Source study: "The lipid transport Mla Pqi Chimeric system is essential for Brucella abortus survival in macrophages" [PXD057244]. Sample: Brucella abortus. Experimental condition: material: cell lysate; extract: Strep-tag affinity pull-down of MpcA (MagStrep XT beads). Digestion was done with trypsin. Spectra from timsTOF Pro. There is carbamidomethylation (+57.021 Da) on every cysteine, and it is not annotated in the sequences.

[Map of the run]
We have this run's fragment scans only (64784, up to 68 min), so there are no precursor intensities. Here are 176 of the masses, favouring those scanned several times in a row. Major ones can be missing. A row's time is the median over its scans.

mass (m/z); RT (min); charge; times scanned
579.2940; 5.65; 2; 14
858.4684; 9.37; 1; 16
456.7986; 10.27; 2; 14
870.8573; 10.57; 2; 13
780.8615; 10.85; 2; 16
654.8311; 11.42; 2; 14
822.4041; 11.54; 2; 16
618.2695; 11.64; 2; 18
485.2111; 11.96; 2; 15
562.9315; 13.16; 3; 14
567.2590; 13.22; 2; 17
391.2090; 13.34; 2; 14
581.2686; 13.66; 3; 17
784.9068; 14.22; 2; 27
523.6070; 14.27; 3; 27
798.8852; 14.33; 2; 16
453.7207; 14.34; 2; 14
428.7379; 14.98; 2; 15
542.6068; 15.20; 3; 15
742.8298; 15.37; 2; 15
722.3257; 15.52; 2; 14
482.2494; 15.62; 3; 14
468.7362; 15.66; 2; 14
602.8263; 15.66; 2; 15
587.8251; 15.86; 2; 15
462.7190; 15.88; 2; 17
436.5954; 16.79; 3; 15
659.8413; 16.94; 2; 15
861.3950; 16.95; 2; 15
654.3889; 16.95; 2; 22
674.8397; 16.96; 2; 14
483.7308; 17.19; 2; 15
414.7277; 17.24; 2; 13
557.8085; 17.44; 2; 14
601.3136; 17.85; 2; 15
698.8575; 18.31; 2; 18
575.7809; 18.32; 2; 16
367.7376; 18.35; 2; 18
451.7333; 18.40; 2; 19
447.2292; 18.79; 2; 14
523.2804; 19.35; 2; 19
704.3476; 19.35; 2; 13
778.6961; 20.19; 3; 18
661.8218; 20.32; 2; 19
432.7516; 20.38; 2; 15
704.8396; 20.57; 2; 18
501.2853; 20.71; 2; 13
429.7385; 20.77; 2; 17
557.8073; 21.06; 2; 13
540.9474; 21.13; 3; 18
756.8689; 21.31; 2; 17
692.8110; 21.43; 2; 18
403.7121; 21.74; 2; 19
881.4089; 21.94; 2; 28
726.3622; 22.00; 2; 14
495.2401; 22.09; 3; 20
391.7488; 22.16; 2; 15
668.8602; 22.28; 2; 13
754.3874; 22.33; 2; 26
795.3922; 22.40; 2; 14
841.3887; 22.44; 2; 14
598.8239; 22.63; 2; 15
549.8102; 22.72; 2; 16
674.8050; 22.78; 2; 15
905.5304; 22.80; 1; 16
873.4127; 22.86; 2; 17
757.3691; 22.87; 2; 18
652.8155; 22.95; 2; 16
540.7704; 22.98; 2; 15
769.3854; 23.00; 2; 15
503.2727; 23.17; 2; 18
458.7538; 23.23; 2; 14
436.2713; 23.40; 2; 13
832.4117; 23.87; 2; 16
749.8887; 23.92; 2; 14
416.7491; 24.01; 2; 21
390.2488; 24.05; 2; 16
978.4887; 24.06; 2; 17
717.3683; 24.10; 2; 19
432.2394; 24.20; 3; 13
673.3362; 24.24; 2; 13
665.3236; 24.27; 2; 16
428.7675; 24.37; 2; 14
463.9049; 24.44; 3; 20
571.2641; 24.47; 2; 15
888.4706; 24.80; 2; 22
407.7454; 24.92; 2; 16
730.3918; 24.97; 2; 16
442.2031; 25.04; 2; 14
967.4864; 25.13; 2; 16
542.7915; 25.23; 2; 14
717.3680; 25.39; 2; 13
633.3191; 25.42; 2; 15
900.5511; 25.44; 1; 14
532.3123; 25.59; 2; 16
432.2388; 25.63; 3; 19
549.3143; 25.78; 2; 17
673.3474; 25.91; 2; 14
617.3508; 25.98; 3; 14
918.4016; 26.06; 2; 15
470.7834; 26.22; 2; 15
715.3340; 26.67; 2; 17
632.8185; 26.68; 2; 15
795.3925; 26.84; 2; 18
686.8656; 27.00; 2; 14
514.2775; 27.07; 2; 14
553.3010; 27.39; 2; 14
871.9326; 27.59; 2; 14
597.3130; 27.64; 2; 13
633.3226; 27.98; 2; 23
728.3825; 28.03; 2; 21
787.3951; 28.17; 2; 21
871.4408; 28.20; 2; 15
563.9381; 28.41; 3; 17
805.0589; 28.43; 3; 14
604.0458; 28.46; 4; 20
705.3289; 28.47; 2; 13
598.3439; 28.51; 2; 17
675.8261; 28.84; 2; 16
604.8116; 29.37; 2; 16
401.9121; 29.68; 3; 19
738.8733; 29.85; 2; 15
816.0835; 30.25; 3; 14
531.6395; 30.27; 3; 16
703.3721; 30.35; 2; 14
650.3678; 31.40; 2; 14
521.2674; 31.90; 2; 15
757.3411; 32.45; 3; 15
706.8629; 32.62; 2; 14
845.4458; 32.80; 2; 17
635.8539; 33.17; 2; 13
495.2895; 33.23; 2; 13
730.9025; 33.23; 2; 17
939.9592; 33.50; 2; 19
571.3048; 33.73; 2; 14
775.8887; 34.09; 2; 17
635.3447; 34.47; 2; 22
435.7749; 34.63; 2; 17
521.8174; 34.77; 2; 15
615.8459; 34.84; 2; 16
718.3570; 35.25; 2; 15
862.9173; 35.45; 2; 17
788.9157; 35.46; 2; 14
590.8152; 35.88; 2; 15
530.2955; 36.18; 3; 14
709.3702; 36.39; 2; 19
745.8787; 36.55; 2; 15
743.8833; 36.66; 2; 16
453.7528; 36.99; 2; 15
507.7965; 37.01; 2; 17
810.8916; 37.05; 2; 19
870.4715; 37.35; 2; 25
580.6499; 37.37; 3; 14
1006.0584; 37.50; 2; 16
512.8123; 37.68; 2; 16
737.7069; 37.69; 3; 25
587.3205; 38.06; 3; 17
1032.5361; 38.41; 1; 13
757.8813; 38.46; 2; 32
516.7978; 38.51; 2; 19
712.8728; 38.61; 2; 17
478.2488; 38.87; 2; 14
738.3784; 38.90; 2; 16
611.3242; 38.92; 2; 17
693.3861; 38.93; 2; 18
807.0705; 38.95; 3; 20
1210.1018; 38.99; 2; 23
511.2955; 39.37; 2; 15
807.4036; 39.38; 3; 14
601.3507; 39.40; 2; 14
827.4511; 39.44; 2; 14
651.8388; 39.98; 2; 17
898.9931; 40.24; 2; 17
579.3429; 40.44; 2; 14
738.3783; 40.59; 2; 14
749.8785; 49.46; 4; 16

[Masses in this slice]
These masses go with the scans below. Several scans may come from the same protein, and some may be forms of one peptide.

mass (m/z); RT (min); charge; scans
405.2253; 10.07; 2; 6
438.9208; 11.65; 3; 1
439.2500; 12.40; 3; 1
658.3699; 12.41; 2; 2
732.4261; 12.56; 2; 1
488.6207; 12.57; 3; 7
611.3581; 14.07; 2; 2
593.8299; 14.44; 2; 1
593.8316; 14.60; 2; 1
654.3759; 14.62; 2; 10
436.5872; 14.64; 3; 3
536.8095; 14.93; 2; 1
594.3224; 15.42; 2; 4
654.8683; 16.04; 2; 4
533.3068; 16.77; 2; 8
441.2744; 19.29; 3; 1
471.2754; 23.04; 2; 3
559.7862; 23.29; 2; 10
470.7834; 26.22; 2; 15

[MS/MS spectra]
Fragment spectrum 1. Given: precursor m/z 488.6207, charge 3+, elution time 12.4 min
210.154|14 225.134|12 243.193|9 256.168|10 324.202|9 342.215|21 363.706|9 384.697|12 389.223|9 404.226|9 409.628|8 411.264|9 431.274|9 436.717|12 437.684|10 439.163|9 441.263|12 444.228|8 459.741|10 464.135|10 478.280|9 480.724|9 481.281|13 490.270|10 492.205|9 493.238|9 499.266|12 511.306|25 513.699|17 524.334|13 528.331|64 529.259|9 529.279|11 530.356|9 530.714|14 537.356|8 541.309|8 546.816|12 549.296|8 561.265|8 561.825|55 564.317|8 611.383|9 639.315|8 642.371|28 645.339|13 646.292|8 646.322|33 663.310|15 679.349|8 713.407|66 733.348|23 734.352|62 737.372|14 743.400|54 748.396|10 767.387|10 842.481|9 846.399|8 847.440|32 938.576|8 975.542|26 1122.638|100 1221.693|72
Peak annotations: y3 +QKR = 431.27, y4 +P = 528.33, y5 +N = 642.37, y6 +A = 713.41, y10 = 1122.64, y10²⁺ = 561.83, b3 +NKV = 342.22, y4-NH3 = 511.31, b2-H2O = 225.13, b3-H2O = 324.20, internal PALQA = 481.28
Rank 1: NKVPALQANPQKR, probability 99%
Source protein: Small ribosomal subunit protein uS12 (rpsL, Q57CQ3)

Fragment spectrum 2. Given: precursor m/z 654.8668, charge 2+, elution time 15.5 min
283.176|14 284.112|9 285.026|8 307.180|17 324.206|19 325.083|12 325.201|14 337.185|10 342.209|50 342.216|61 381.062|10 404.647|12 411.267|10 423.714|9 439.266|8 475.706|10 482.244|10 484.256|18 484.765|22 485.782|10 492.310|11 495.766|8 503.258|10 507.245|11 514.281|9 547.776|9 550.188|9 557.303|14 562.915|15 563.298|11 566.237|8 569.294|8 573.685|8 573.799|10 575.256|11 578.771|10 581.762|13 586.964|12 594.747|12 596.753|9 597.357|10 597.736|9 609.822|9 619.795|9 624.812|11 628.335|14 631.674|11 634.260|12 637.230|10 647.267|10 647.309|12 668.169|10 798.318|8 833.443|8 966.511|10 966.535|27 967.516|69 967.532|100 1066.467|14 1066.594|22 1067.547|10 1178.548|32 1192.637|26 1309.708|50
Peak annotations: y5 = 557.30, y9 = 967.52, y9²⁺ = 484.26, y10 +V = 1066.59, b3 +NKV = 342.22, b4 +P = 439.27, b3-H2O = 324.21
Rank 1: NKVPALQ(+0.98)ANPQK, probability 40%
Source protein: Small ribosomal subunit protein uS12 (rpsL, Q57CQ3), if the peptide is right

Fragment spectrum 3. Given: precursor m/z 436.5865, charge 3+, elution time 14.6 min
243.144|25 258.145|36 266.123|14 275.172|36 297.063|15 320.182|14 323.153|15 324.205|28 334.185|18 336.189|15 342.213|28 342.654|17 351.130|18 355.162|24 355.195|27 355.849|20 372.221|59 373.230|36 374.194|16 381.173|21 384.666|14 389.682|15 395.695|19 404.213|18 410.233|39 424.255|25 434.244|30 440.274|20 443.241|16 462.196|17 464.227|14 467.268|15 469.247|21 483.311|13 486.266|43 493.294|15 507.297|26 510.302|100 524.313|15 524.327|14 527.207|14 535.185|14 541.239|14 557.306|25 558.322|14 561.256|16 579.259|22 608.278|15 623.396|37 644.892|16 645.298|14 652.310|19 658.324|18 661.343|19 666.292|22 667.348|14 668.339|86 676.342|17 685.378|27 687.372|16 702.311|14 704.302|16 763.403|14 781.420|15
Relative to scan 1, this peptide measures about 156.10 Da lighter. Recurring here: that scan's b3. Shifted by that mass: scan 1's y3 to 275.17 (y2 here), y4 to 372.22 (y3 here), y5 to 486.27 (y4 here), y6 to 557.31 (y5 here).
Peak annotations: y2 +QK = 275.17, y3 +P = 372.22, y4 +N = 486.27, y5 +A = 557.31, b2 +NK = 243.14, b3 +V = 342.21, b5 +PA = 510.30, b6 +L = 623.40, y2-NH3 = 258.15, y3-NH3 = 355.20, y4-NH3 = 469.25, y6-NH3 = 668.34, y7-NH3 = 781.42, b3-H2O = 324.21
Rank 1: NKVPALQANPQK, probability 99%
Source protein: Small ribosomal subunit protein uS12 (rpsL, Q57CQ3)

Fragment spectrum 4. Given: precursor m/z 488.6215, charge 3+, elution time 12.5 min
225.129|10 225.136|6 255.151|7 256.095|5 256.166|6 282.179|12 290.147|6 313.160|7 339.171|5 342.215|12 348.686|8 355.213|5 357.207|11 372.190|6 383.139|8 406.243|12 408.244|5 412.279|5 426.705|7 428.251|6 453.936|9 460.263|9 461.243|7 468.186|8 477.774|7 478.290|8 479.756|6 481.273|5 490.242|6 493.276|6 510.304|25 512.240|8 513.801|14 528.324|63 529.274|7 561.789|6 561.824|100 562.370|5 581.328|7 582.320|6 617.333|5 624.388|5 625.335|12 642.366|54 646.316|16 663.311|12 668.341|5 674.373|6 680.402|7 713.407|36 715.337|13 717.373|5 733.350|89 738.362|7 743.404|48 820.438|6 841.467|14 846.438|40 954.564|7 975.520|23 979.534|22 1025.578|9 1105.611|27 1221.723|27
Same precursor as scan 1 and at about the same time. Shared peaks include scan 1's b3, y4, y5, y6 and y10²⁺.
Peak annotations: y4 = 528.32, y5 +N = 642.37, y6 +A = 713.41, y6²⁺ = 357.21, y7 +Q = 841.47, y8 +L = 954.56, y8²⁺ = 477.77, y9 +A = 1025.58, y10²⁺ +P = 561.82, y11 +V = 1221.72, b3 +NKV = 342.22, b5 +PA = 510.30, b11²⁺ = 581.33, y5-NH3 = 625.34, y6-NH3²⁺ = 348.69, y10-NH3 = 1105.61, b2-H2O = 225.14, b5-NH3 = 493.28
Rank 1: NKVPALQANPQKR, probability 99%
Source protein: Small ribosomal subunit protein uS12 (rpsL, Q57CQ3)

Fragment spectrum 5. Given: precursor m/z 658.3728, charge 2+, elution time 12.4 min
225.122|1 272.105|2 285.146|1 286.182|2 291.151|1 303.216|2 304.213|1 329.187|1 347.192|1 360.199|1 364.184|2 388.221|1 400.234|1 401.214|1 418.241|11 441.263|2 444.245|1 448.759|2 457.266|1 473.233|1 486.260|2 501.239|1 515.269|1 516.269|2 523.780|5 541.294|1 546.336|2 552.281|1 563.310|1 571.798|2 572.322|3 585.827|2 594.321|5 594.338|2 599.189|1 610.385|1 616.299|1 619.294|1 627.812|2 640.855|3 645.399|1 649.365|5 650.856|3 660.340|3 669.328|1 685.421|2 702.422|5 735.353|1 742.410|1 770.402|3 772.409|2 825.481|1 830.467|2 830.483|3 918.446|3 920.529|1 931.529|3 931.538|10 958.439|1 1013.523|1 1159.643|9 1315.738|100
Peak annotations: y2 +RK = 303.22, y3 +N(+0.98) = 418.24, y4 +K = 546.34, y5 +V = 645.40, y6 +G = 702.42, y7 +Q = 830.48, y8 +T = 931.53, y9²⁺ +D = 523.78, y10 +L = 1159.64, b5 = 486.26, b8 +QGV = 770.40, b10 +KN(+0.98) = 1013.52, y2-NH3 = 286.18, y3-NH3 = 401.21, y8-H2O²⁺ = 457.27, y9-NH3²⁺ = 515.27, a8 = 742.41, precursor-H2O²⁺ = 649.37, precursor = 1315.74
Rank 1: GVLDTQGVKN(+0.98)RK, probability 99%
Source protein: Small ribosomal subunit protein uS12 (rpsL, Q57CQ3)

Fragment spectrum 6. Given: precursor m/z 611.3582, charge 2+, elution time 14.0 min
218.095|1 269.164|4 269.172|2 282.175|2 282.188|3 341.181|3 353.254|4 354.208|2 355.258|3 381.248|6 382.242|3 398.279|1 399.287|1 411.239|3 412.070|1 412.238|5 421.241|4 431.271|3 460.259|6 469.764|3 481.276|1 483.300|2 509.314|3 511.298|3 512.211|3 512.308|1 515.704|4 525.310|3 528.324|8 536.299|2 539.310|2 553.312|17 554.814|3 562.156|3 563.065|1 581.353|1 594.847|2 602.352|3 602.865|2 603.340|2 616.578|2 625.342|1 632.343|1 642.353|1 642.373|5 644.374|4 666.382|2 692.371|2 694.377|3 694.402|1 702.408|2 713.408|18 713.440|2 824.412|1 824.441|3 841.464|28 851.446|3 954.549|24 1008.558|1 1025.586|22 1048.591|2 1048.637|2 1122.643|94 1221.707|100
Relative to scan 1, the neutral mass is about 242.14 Da lighter. The peaks in common include that scan's y3, y4, y5, y6 and y10.
Peak annotations: y3 +QKR = 431.27, y4 +P = 528.32, y5 +N = 642.37, y6 +A = 713.41, y7 +Q = 841.46, y7²⁺ = 421.24, y8 +L = 954.55, y9 +A = 1025.59, y10 +P = 1122.64, b4 = 381.25, b5 +Q = 509.31, b7 +AN = 694.38, y4-NH3 = 511.30, y5-NH3 = 625.34, y7-NH3 = 824.44, y9-NH3 = 1008.56, y10-NH3²⁺ = 553.31, a4 = 353.25, precursor-H2O²⁺ = 602.35, precursor = 1221.71, internal PALQA = 481.28
Rank 1: VPALQANPQKR, probability 99%
Source protein: Small ribosomal subunit protein uS12 (rpsL, Q57CQ3)

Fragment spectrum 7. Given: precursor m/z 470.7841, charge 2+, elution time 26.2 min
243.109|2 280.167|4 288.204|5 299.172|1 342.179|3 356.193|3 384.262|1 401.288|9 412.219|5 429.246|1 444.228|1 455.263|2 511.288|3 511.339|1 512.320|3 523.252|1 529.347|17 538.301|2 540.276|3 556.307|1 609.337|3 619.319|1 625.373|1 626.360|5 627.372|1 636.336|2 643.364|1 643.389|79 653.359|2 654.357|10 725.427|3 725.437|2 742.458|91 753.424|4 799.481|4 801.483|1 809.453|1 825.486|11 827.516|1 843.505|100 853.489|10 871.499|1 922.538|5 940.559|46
Peak annotations: y2 +IR = 288.20, y3 +L = 401.29, y4 +Q = 529.35, y5 +N = 643.39, y6 +V = 742.46, y7 +T = 843.51, b4 = 412.22, b5 +Q = 540.28, b6 +L = 653.36, y3-NH3 = 384.26, y4-H2O = 511.34, y4-NH3 = 512.32, y5-NH3 = 626.36, y6-NH3 = 725.43, y7-H2O = 825.49, b3-H2O = 280.17, b5-NH3 = 523.25, b6-NH3 = 636.34, precursor = 940.56, internal NQ = 243.11, internal VNQ = 342.18, internal NQL = 356.19, internal VNQL = 455.26
Rank 1: PTVNQLIR, probability 99%
Source protein: Small ribosomal subunit protein uS12 (rpsL, Q57CQ3)

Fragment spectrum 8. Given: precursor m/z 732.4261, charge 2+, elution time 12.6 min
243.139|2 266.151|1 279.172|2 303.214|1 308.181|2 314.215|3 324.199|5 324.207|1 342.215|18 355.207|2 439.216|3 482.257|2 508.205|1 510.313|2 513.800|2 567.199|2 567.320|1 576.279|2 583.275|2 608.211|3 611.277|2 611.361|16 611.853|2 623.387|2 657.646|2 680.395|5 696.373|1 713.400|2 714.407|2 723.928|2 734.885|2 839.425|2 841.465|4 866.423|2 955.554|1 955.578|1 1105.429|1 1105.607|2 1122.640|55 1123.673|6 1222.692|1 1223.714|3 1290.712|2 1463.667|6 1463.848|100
Same neutral mass as scan 1, at another charge and at about the same time. Recurring here: that scan's b3, y6 and y10.
Peak annotations: y2 +KR = 303.21, y6 = 713.40, y7 +Q = 841.47, y10 +PAL = 1122.64, y11²⁺ +V = 611.36, b3 +NKV = 342.22, b5 +PA = 510.31, b6 +L = 623.39, y6-NH3 = 696.37, y10-NH3 = 1105.61, b3-H2O = 324.21, a3 = 314.22, precursor = 1463.85
Rank 1: NKVPALQANPQKR, probability 99%
Source protein: Small ribosomal subunit protein uS12 (rpsL, Q57CQ3)

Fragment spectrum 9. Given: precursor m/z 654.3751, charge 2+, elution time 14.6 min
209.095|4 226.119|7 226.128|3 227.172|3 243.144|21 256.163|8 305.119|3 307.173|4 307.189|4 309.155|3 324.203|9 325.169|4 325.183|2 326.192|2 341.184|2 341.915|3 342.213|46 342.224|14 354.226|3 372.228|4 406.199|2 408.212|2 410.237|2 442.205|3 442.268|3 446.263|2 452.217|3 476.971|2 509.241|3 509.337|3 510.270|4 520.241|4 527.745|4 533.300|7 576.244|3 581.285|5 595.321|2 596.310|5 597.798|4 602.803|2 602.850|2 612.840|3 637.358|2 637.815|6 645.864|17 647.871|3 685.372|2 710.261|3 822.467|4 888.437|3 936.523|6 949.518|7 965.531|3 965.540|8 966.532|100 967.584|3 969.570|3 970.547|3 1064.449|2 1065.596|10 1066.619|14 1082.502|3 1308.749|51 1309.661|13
Same neutral mass as scan 3, at another charge and at about the same time. The peaks in common include that scan's b2, b3 and y3.
Peak annotations: y3 +PQK = 372.23, y6 +QAN = 685.37, y9 +PAL = 966.53, y10 +V = 1065.60, y10²⁺ = 533.30, b2 +NK = 243.14, b3 +V = 342.21, b9 = 936.52, y9-NH3 = 949.52, b2-NH3 = 226.12, b3-H2O = 324.20, b3-NH3 = 325.18, precursor-NH3²⁺ = 645.86, internal PALQ = 410.24, internal PALQAN = 595.32
Rank 1: NKVPALQANPQK, probability 90%
Source protein: Small ribosomal subunit protein uS12 (rpsL, Q57CQ3)

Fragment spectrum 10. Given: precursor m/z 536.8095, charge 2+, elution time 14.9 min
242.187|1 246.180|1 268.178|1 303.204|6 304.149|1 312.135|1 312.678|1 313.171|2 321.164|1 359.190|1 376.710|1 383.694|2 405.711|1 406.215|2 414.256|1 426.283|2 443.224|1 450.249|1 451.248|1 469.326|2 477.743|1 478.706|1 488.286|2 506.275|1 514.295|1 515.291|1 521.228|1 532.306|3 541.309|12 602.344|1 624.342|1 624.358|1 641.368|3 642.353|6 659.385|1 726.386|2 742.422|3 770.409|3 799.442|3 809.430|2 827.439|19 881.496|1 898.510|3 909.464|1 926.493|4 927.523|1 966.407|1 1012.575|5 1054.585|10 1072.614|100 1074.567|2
Peak annotations: y2 +VK = 246.18, y3 +G = 303.20, y5 +TQ = 532.31, b4 = 426.28, b5 +D = 541.31, b6 +T = 642.35, b7 +Q = 770.41, b8 +G = 827.44, b9 +V = 926.49, y5-H2O = 514.30, y5-NH3 = 515.29, y7-H2O = 742.42, y9-H2O = 898.51, y9-NH3²⁺ = 450.25, b6-H2O = 624.34, b6-H2O²⁺ = 312.68, b6-NH3²⁺ = 313.17, b7-H2O²⁺ = 376.71, b8-H2O = 809.43, b8-NH3²⁺ = 405.71, b9-NH3 = 909.46, a8 = 799.44, precursor = 1072.61
Rank 1: RGVLDTQGVK, probability 99%
Source protein: Small ribosomal subunit protein uS12 (rpsL, Q57CQ3)

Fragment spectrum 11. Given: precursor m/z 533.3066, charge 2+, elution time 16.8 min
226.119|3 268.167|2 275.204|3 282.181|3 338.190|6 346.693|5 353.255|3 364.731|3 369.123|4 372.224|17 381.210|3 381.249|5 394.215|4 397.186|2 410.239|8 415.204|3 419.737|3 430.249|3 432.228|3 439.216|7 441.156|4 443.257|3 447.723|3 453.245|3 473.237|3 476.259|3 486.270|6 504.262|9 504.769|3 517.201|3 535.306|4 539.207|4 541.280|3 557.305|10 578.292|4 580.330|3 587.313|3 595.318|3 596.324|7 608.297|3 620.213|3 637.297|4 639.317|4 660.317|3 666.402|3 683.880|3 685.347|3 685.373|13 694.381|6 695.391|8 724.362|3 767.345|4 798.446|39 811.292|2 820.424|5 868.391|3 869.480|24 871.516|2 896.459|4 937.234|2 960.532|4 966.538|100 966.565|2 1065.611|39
Against scan 6, the neutral mass is about 156.10 Da lighter. Recurring here: that scan's b4 and b7. Moved by the same mass: scan 6's y4 to 372.22 (y3 here), y5 to 486.27 (y4 here), y6 to 557.31 (y5 here), y7 to 685.37 (y6 here), y8 to 798.45 (y7 here).
Peak annotations: y3 +PQK = 372.22, y4 +N = 486.27, y5 +A = 557.31, y6 +Q = 685.37, y7 +L = 798.45, y8 +A = 869.48, y9 +P = 966.54, b3 +VPA = 268.17, b4 +L = 381.25, b7 +QAN = 694.38, a4 = 353.26, precursor = 1065.61, internal PQ = 226.12, internal PAL = 282.18, internal PALQ = 410.24, internal PALQAN = 595.32
Rank 1: VPALQANPQK, probability 99%
Source protein: Small ribosomal subunit protein uS12 (rpsL, Q57CQ3)

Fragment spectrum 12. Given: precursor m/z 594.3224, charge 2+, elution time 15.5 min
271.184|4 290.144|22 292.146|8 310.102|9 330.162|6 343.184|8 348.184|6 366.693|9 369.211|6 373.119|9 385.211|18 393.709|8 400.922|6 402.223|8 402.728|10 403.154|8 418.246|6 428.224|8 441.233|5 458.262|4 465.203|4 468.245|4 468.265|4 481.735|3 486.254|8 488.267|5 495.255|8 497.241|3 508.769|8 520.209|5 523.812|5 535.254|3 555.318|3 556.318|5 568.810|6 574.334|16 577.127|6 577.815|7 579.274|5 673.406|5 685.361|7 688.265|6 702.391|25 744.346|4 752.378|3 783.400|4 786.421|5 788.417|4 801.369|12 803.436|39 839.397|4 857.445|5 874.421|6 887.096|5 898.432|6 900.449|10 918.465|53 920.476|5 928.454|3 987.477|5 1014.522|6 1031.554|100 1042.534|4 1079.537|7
Against scan 5, this peptide measures about 128.10 Da lighter. Recurring here: scan 5's b5. Moved by the same mass: scan 5's y3 to 290.14 (y2 here), y4 to 418.25 (y3 here), y6 to 574.33 (y5 here), y7 to 702.39 (y6 here), y8 to 803.44 (y7 here).
Peak annotations: y2 +N(+0.98)R = 290.14, y3 +K = 418.25, y5 +GV = 574.33, y6 +Q = 702.39, y7 +T = 803.44, y7²⁺ = 402.22, y8 +D = 918.47, y9 +L = 1031.55, b4 = 385.21, b5 +T = 486.25, y6-NH3 = 685.36, y6-NH3²⁺ = 343.18, y7-NH3 = 786.42, y7-NH3²⁺ = 393.71, y8-H2O = 900.45, y9-NH3 = 1014.52, b5-H2O = 468.25, b9-NH3²⁺ = 441.23, a5 = 458.26
Rank 1: GVLDTQGVKN(+0.98)R, probability 99%
Source protein: Small ribosomal subunit protein uS12 (rpsL, Q57CQ3)

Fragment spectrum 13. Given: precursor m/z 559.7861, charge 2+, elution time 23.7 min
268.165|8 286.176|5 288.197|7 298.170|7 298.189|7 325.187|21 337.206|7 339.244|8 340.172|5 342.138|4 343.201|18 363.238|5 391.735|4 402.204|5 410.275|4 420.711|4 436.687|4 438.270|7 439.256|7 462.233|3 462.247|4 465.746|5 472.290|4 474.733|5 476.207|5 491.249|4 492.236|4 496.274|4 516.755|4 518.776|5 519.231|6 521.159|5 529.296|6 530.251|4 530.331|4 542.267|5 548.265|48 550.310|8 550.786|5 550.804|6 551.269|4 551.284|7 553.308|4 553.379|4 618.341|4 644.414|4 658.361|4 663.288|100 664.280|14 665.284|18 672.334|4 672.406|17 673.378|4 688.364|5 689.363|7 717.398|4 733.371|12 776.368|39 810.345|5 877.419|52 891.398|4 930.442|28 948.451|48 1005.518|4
Peak annotations: nothing assigned
Rank 1: no peptide assigned

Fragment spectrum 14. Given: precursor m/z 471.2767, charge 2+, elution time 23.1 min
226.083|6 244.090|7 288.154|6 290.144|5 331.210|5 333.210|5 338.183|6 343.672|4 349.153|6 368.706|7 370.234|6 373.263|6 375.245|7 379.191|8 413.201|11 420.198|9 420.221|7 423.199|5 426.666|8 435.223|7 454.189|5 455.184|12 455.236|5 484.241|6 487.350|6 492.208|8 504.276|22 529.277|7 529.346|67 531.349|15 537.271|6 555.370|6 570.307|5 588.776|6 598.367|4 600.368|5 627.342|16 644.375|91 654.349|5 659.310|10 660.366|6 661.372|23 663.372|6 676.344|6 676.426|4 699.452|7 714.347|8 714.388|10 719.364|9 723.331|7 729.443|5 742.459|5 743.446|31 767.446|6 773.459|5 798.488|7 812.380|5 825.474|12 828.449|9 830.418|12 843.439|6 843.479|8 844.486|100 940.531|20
Compared with scan 7, this peptide measures about 0.99 Da heavier. Shared peaks include scan 7's y4. Moved by the same mass: scan 7's b4 to 413.20, b6 to 654.35, y5 to 644.38, y6 to 743.45, y7 to 844.49.
Peak annotations: y4 = 529.35, y5 +N(+0.98) = 644.38, y6 +V = 743.45, y7 +T = 844.49, b4 = 413.20, b6 +QL = 654.35, y5-NH3 = 627.34
Rank 1: PTVN(+0.98)QLIR, probability 99%
Source protein: Small ribosomal subunit protein uS12 (rpsL, Q57CQ3)

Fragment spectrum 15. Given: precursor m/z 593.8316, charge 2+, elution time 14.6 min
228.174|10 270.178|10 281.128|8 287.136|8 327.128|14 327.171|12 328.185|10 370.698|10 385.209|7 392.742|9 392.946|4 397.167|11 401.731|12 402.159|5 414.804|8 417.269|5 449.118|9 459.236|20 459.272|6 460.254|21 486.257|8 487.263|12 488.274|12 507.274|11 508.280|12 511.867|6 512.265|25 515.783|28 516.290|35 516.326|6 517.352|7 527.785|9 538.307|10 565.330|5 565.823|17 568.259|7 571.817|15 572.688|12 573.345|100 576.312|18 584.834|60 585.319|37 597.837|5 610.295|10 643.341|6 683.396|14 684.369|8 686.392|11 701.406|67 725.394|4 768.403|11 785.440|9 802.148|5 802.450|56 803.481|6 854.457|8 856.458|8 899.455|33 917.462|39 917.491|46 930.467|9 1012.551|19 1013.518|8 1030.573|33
Relative to scan 12, the neutral mass is about 0.98 Da lighter. Recurring here: that scan's b4 and b5. Shifted by that mass, divided by the ion's charge: that scan's y5 to 573.35, y6 to 701.41, y7 to 802.45, y7²⁺ to 401.73, y8 to 917.49.
Peak annotations: y4 = 516.33, y5 +G = 573.35, y6 +Q = 701.41, y7 +T = 802.45, y7²⁺ = 401.73, y8 +D = 917.49, y8²⁺ = 459.24, y9 +L = 1030.57, y9²⁺ = 515.78, y10²⁺ +V = 565.33, b3 +GVL = 270.18, b4 +D = 385.21, b5 +T = 486.26, b10 = 1012.55, y6-NH3 = 684.37, y7-NH3 = 785.44, y8-H2O = 899.46, y9-NH3 = 1013.52, y9-NH3²⁺ = 507.27, precursor-H2O²⁺ = 584.83, precursor-NH3²⁺ = 585.32, internal TQG = 287.14, internal VLD = 328.19, internal DTQG = 402.16, y9²⁺ M+1 = 516.29
Rank 1: GVLDTQGVKNR, probability 99%
Source protein: Small ribosomal subunit protein uS12 (rpsL, Q57CQ3)

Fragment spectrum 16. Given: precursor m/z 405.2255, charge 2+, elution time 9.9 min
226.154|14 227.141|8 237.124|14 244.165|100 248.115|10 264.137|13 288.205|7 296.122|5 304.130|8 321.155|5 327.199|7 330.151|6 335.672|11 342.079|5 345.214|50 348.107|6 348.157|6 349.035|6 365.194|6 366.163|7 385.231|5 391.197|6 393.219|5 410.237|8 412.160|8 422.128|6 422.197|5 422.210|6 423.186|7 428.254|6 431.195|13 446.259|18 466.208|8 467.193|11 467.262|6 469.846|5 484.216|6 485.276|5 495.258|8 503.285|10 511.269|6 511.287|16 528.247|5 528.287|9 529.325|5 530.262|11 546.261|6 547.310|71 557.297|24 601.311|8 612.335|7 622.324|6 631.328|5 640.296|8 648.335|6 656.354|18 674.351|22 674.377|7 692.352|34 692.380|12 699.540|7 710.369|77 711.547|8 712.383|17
Peak annotations: y2 +PK = 244.17, y3 +T = 345.21, y4 +T = 446.26, y5 +T = 547.31, y6 +Y = 710.37, y2-H2O = 226.15, y2-NH3 = 227.14, y3-H2O = 327.20, y4-H2O = 428.25, y6-H2O = 692.35, internal YTT-H2O = 348.16, internal YTT = 366.16
Rank 1: VYTTTPK, probability 99%
Source protein: Small ribosomal subunit protein uS12 (rpsL, Q57CQ3)

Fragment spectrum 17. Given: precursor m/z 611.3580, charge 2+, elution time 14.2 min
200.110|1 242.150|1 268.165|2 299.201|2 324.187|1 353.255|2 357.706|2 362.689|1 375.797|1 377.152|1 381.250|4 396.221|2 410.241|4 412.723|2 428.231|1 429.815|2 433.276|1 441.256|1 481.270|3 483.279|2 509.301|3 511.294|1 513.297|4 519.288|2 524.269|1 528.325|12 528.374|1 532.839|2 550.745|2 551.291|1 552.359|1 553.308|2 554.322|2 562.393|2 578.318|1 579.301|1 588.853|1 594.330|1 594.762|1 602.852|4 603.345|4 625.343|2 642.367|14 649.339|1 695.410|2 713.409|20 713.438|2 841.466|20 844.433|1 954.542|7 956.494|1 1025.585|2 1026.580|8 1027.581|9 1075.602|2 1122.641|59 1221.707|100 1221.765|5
Same precursor as scan 6 and at about the same time. Recurring here: scan 6's b5, y4, y5, y6, y7, y8, y9 and y10.
Peak annotations: y4 = 528.33, y5 +N = 642.37, y6 +A = 713.41, y7 +Q = 841.47, y8 +L = 954.54, y9 +A = 1025.59, y9²⁺ = 513.30, y10 +P = 1122.64, b3 +VPA = 268.17, b4 +L = 381.25, b5 +Q = 509.30, y4-NH3 = 511.29, y5-NH3 = 625.34, y7-NH3²⁺ = 412.72, y10-NH3²⁺ = 553.31, a4 = 353.26, precursor = 1221.71, internal LQ = 242.15, internal PALQ = 410.24
Rank 1: VPALQANPQKR, probability 99%
Source protein: Small ribosomal subunit protein uS12 (rpsL, Q57CQ3)

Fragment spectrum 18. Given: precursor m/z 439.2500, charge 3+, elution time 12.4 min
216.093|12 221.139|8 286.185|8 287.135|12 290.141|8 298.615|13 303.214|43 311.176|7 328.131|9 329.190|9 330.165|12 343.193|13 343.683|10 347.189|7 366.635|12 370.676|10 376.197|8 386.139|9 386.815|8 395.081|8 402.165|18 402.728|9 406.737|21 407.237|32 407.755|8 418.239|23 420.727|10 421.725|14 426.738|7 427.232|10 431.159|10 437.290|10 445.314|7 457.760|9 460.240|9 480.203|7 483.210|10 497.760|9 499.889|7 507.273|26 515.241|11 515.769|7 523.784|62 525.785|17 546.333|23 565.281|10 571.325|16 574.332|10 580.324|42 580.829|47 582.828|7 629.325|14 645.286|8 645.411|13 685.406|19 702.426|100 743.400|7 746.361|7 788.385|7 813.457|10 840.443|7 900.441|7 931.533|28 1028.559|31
The same neutral mass as scan 5, in a different charge state and at about the same time. The peaks in common include that scan's y2, y3, y4, y5, y6, y8 and y9²⁺.
Peak annotations: y2 +RK = 303.21, y3 +N(+0.98) = 418.24, y4 +K = 546.33, y5 +V = 645.41, y6 +G = 702.43, y8 +TQ = 931.53, y9²⁺ +D = 523.78, y10²⁺ +L = 580.32, b10²⁺ = 507.27, y2-NH3 = 286.19, y6-NH3 = 685.41, y7-NH3 = 813.46, y7-NH3²⁺ = 407.24, y8-NH3²⁺ = 457.76, y9-H2O = 1028.56, y10-H2O²⁺ = 571.33, internal TQG = 287.14, internal LDT = 330.17, internal DTQG = 402.17, y10²⁺ M+1 = 580.83
Rank 1: GVLDTQGVKN(+0.98)RK, probability 99%
Source protein: Small ribosomal subunit protein uS12 (rpsL, Q57CQ3)

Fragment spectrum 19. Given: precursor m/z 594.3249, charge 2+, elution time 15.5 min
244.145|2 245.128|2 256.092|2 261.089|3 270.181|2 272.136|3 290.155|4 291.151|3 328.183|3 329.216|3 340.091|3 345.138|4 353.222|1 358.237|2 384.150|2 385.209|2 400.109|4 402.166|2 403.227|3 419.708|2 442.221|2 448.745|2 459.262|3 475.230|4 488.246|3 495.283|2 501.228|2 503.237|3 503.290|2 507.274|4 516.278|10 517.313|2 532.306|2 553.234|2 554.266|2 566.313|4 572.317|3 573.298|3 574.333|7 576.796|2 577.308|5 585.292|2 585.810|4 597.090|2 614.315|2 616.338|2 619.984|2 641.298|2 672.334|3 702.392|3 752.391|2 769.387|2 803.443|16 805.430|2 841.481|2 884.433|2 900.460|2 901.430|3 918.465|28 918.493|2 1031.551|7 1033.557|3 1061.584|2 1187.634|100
The same precursor as scan 12 and at about the same time. The peaks in common include that scan's b4, y5, y6, y7, y8 and y9.
Peak annotations: y4 = 517.31, y5 +G = 574.33, y6 +Q = 702.39, y7 +T = 803.44, y8 +D = 918.47, y9 +L = 1031.55, y9²⁺ = 516.28, b3 +GVL = 270.18, b4 +D = 385.21, b6 +TQ = 614.32, b10²⁺ = 507.27, y2-H2O = 272.14, y8-H2O = 900.46, b8-H2O = 752.39, precursor-NH3²⁺ = 585.81, precursor = 1187.63, internal DTQG = 402.17
Rank 1: GVLDTQGVKN(+0.98)R, probability 75%
Source protein: Small ribosomal subunit protein uS12 (rpsL, Q57CQ3), if the peptide is right

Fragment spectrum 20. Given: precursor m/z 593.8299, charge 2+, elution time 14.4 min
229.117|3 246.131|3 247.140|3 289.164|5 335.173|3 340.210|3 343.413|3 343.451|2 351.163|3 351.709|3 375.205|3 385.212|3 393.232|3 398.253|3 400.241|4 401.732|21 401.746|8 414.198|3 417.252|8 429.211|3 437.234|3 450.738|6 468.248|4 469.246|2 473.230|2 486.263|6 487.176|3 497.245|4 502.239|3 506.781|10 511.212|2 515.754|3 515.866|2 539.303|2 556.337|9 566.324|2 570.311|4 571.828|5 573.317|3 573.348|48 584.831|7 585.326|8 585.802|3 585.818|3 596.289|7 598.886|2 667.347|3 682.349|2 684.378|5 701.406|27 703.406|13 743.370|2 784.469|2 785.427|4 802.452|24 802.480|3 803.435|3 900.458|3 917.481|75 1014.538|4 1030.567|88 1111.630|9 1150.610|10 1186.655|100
The same precursor as scan 15 and at about the same time. Shared peaks include scan 15's b4, b5, y5, y6, y7, y7²⁺, y8 and y9.
Peak annotations: y2 +NR = 289.16, y3 +K = 417.25, y5 +GV = 573.35, y6 +Q = 701.41, y7 +T = 802.45, y7²⁺ = 401.73, y8 +D = 917.48, y9 +L = 1030.57, b4 = 385.21, b5 +T = 486.26, b10²⁺ = 506.78, y6-NH3 = 684.38, y7-NH3 = 785.43, y8-NH3 = 900.46, y8-NH3²⁺ = 450.74, y10-H2O = 1111.63, b5-H2O = 468.25, precursor-H2O²⁺ = 584.83, precursor-NH3²⁺ = 585.33, precursor = 1186.66, internal LD = 229.12
Rank 1: GVLDTQGVKNR, probability 99%
Source protein: Small ribosomal subunit protein uS12 (rpsL, Q57CQ3)

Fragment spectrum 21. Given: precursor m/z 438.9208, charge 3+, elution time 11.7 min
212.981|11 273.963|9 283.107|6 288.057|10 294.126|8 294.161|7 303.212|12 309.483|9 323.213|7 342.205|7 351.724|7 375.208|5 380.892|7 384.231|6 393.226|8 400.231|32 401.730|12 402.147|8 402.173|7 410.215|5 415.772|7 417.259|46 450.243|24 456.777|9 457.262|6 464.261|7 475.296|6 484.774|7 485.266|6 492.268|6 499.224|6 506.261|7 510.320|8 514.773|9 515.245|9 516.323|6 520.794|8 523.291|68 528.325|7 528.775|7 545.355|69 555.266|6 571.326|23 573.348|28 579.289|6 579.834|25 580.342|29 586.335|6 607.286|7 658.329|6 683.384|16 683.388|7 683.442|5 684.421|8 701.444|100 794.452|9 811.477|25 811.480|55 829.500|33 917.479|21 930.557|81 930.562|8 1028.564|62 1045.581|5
Against scan 18, the neutral mass is about 0.99 Da lighter. Shared peaks include scan 18's y2. Moved by the same mass, divided by the ion's charge: scan 18's y3 to 417.26, y4 to 545.36, y6 to 701.44, y8 to 930.56, y9²⁺ to 523.29.
Peak annotations: y2 +RK = 303.21, y3 +N = 417.26, y4 +K = 545.36, y6 +GV = 701.44, y7 +Q = 829.50, y8 +T = 930.56, y9 +D = 1045.58, y9²⁺ = 523.29, y10²⁺ +L = 579.83, y3-NH3 = 400.23, y4-NH3 = 528.33, y6-NH3 = 684.42, y8-H2O²⁺ = 456.78, y8-NH3²⁺ = 457.26, y9-NH3 = 1028.56, y9-NH3²⁺ = 514.77, y10-NH3²⁺ = 571.33
Rank 1: GVLDTQGVKNRK, probability 99%
Source protein: Small ribosomal subunit protein uS12 (rpsL, Q57CQ3)

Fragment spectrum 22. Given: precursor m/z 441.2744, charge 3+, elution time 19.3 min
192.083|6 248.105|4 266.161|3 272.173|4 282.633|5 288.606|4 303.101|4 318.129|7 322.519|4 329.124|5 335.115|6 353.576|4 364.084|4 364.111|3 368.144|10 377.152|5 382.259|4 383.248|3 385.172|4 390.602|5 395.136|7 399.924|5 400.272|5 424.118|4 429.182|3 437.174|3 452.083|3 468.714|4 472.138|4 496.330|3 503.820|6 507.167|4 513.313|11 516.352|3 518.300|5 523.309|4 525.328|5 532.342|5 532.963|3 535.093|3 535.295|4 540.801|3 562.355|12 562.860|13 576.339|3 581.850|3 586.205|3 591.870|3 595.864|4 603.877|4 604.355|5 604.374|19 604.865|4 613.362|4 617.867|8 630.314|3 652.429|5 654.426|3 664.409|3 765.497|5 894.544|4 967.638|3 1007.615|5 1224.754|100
Peak annotations: y2 +PR = 272.17, y3 +K = 400.27, y9²⁺ = 562.36, y10 +T = 1224.75, y3-H2O = 382.26, y3-NH3 = 383.25, y5-NH3 = 652.43, y6-NH3 = 765.50, y8-NH3 = 1007.62, y10-H2O²⁺ = 603.88, y10-NH3²⁺ = 604.37, y9²⁺ M+1 = 562.86
Rank 1: PTVNQLIRKPR, probability 85%
Source protein: Small ribosomal subunit protein uS12 (rpsL, Q57CQ3)

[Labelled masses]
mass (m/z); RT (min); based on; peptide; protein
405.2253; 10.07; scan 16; VYTTTPK; rpsL
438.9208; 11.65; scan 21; GVLDTQGVKNRK; rpsL
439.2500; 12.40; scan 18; GVLDTQGVKN(+0.98)RK; rpsL
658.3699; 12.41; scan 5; GVLDTQGVKN(+0.98)RK; rpsL
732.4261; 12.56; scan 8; NKVPALQANPQKR; rpsL
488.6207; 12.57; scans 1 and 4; NKVPALQANPQKR; rpsL
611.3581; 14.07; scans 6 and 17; VPALQANPQKR; rpsL
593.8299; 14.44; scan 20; GVLDTQGVKNR; rpsL
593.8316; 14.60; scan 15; GVLDTQGVKNR; rpsL
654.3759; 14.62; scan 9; NKVPALQANPQK; rpsL
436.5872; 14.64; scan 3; NKVPALQANPQK; rpsL
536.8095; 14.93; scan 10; RGVLDTQGVK; rpsL
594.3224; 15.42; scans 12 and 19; GVLDTQGVKN(+0.98)R; rpsL
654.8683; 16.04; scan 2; NKVPALQ(+0.98)ANPQK (only a guess); rpsL, if the peptide is right
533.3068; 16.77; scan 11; VPALQANPQK; rpsL
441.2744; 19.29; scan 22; PTVNQLIRKPR; rpsL
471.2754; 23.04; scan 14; PTVN(+0.98)QLIR; rpsL
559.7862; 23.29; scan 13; unlabelled; -
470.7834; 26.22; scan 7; PTVNQLIR; rpsL

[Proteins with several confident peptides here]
- Scans 1, 3, 4, 5, 6, 7, 8, 9, 10, 11, 12, 14, 15, 16, 17, 18, 20, 21 and 22: 10 peptides of Small ribosomal subunit protein uS12 (rpsL, Q57CQ3). These scans cover residues 2-12, 19-31, 37-43 and 99-111 of its 123 residues. Scans 2 and 19 may belong here too.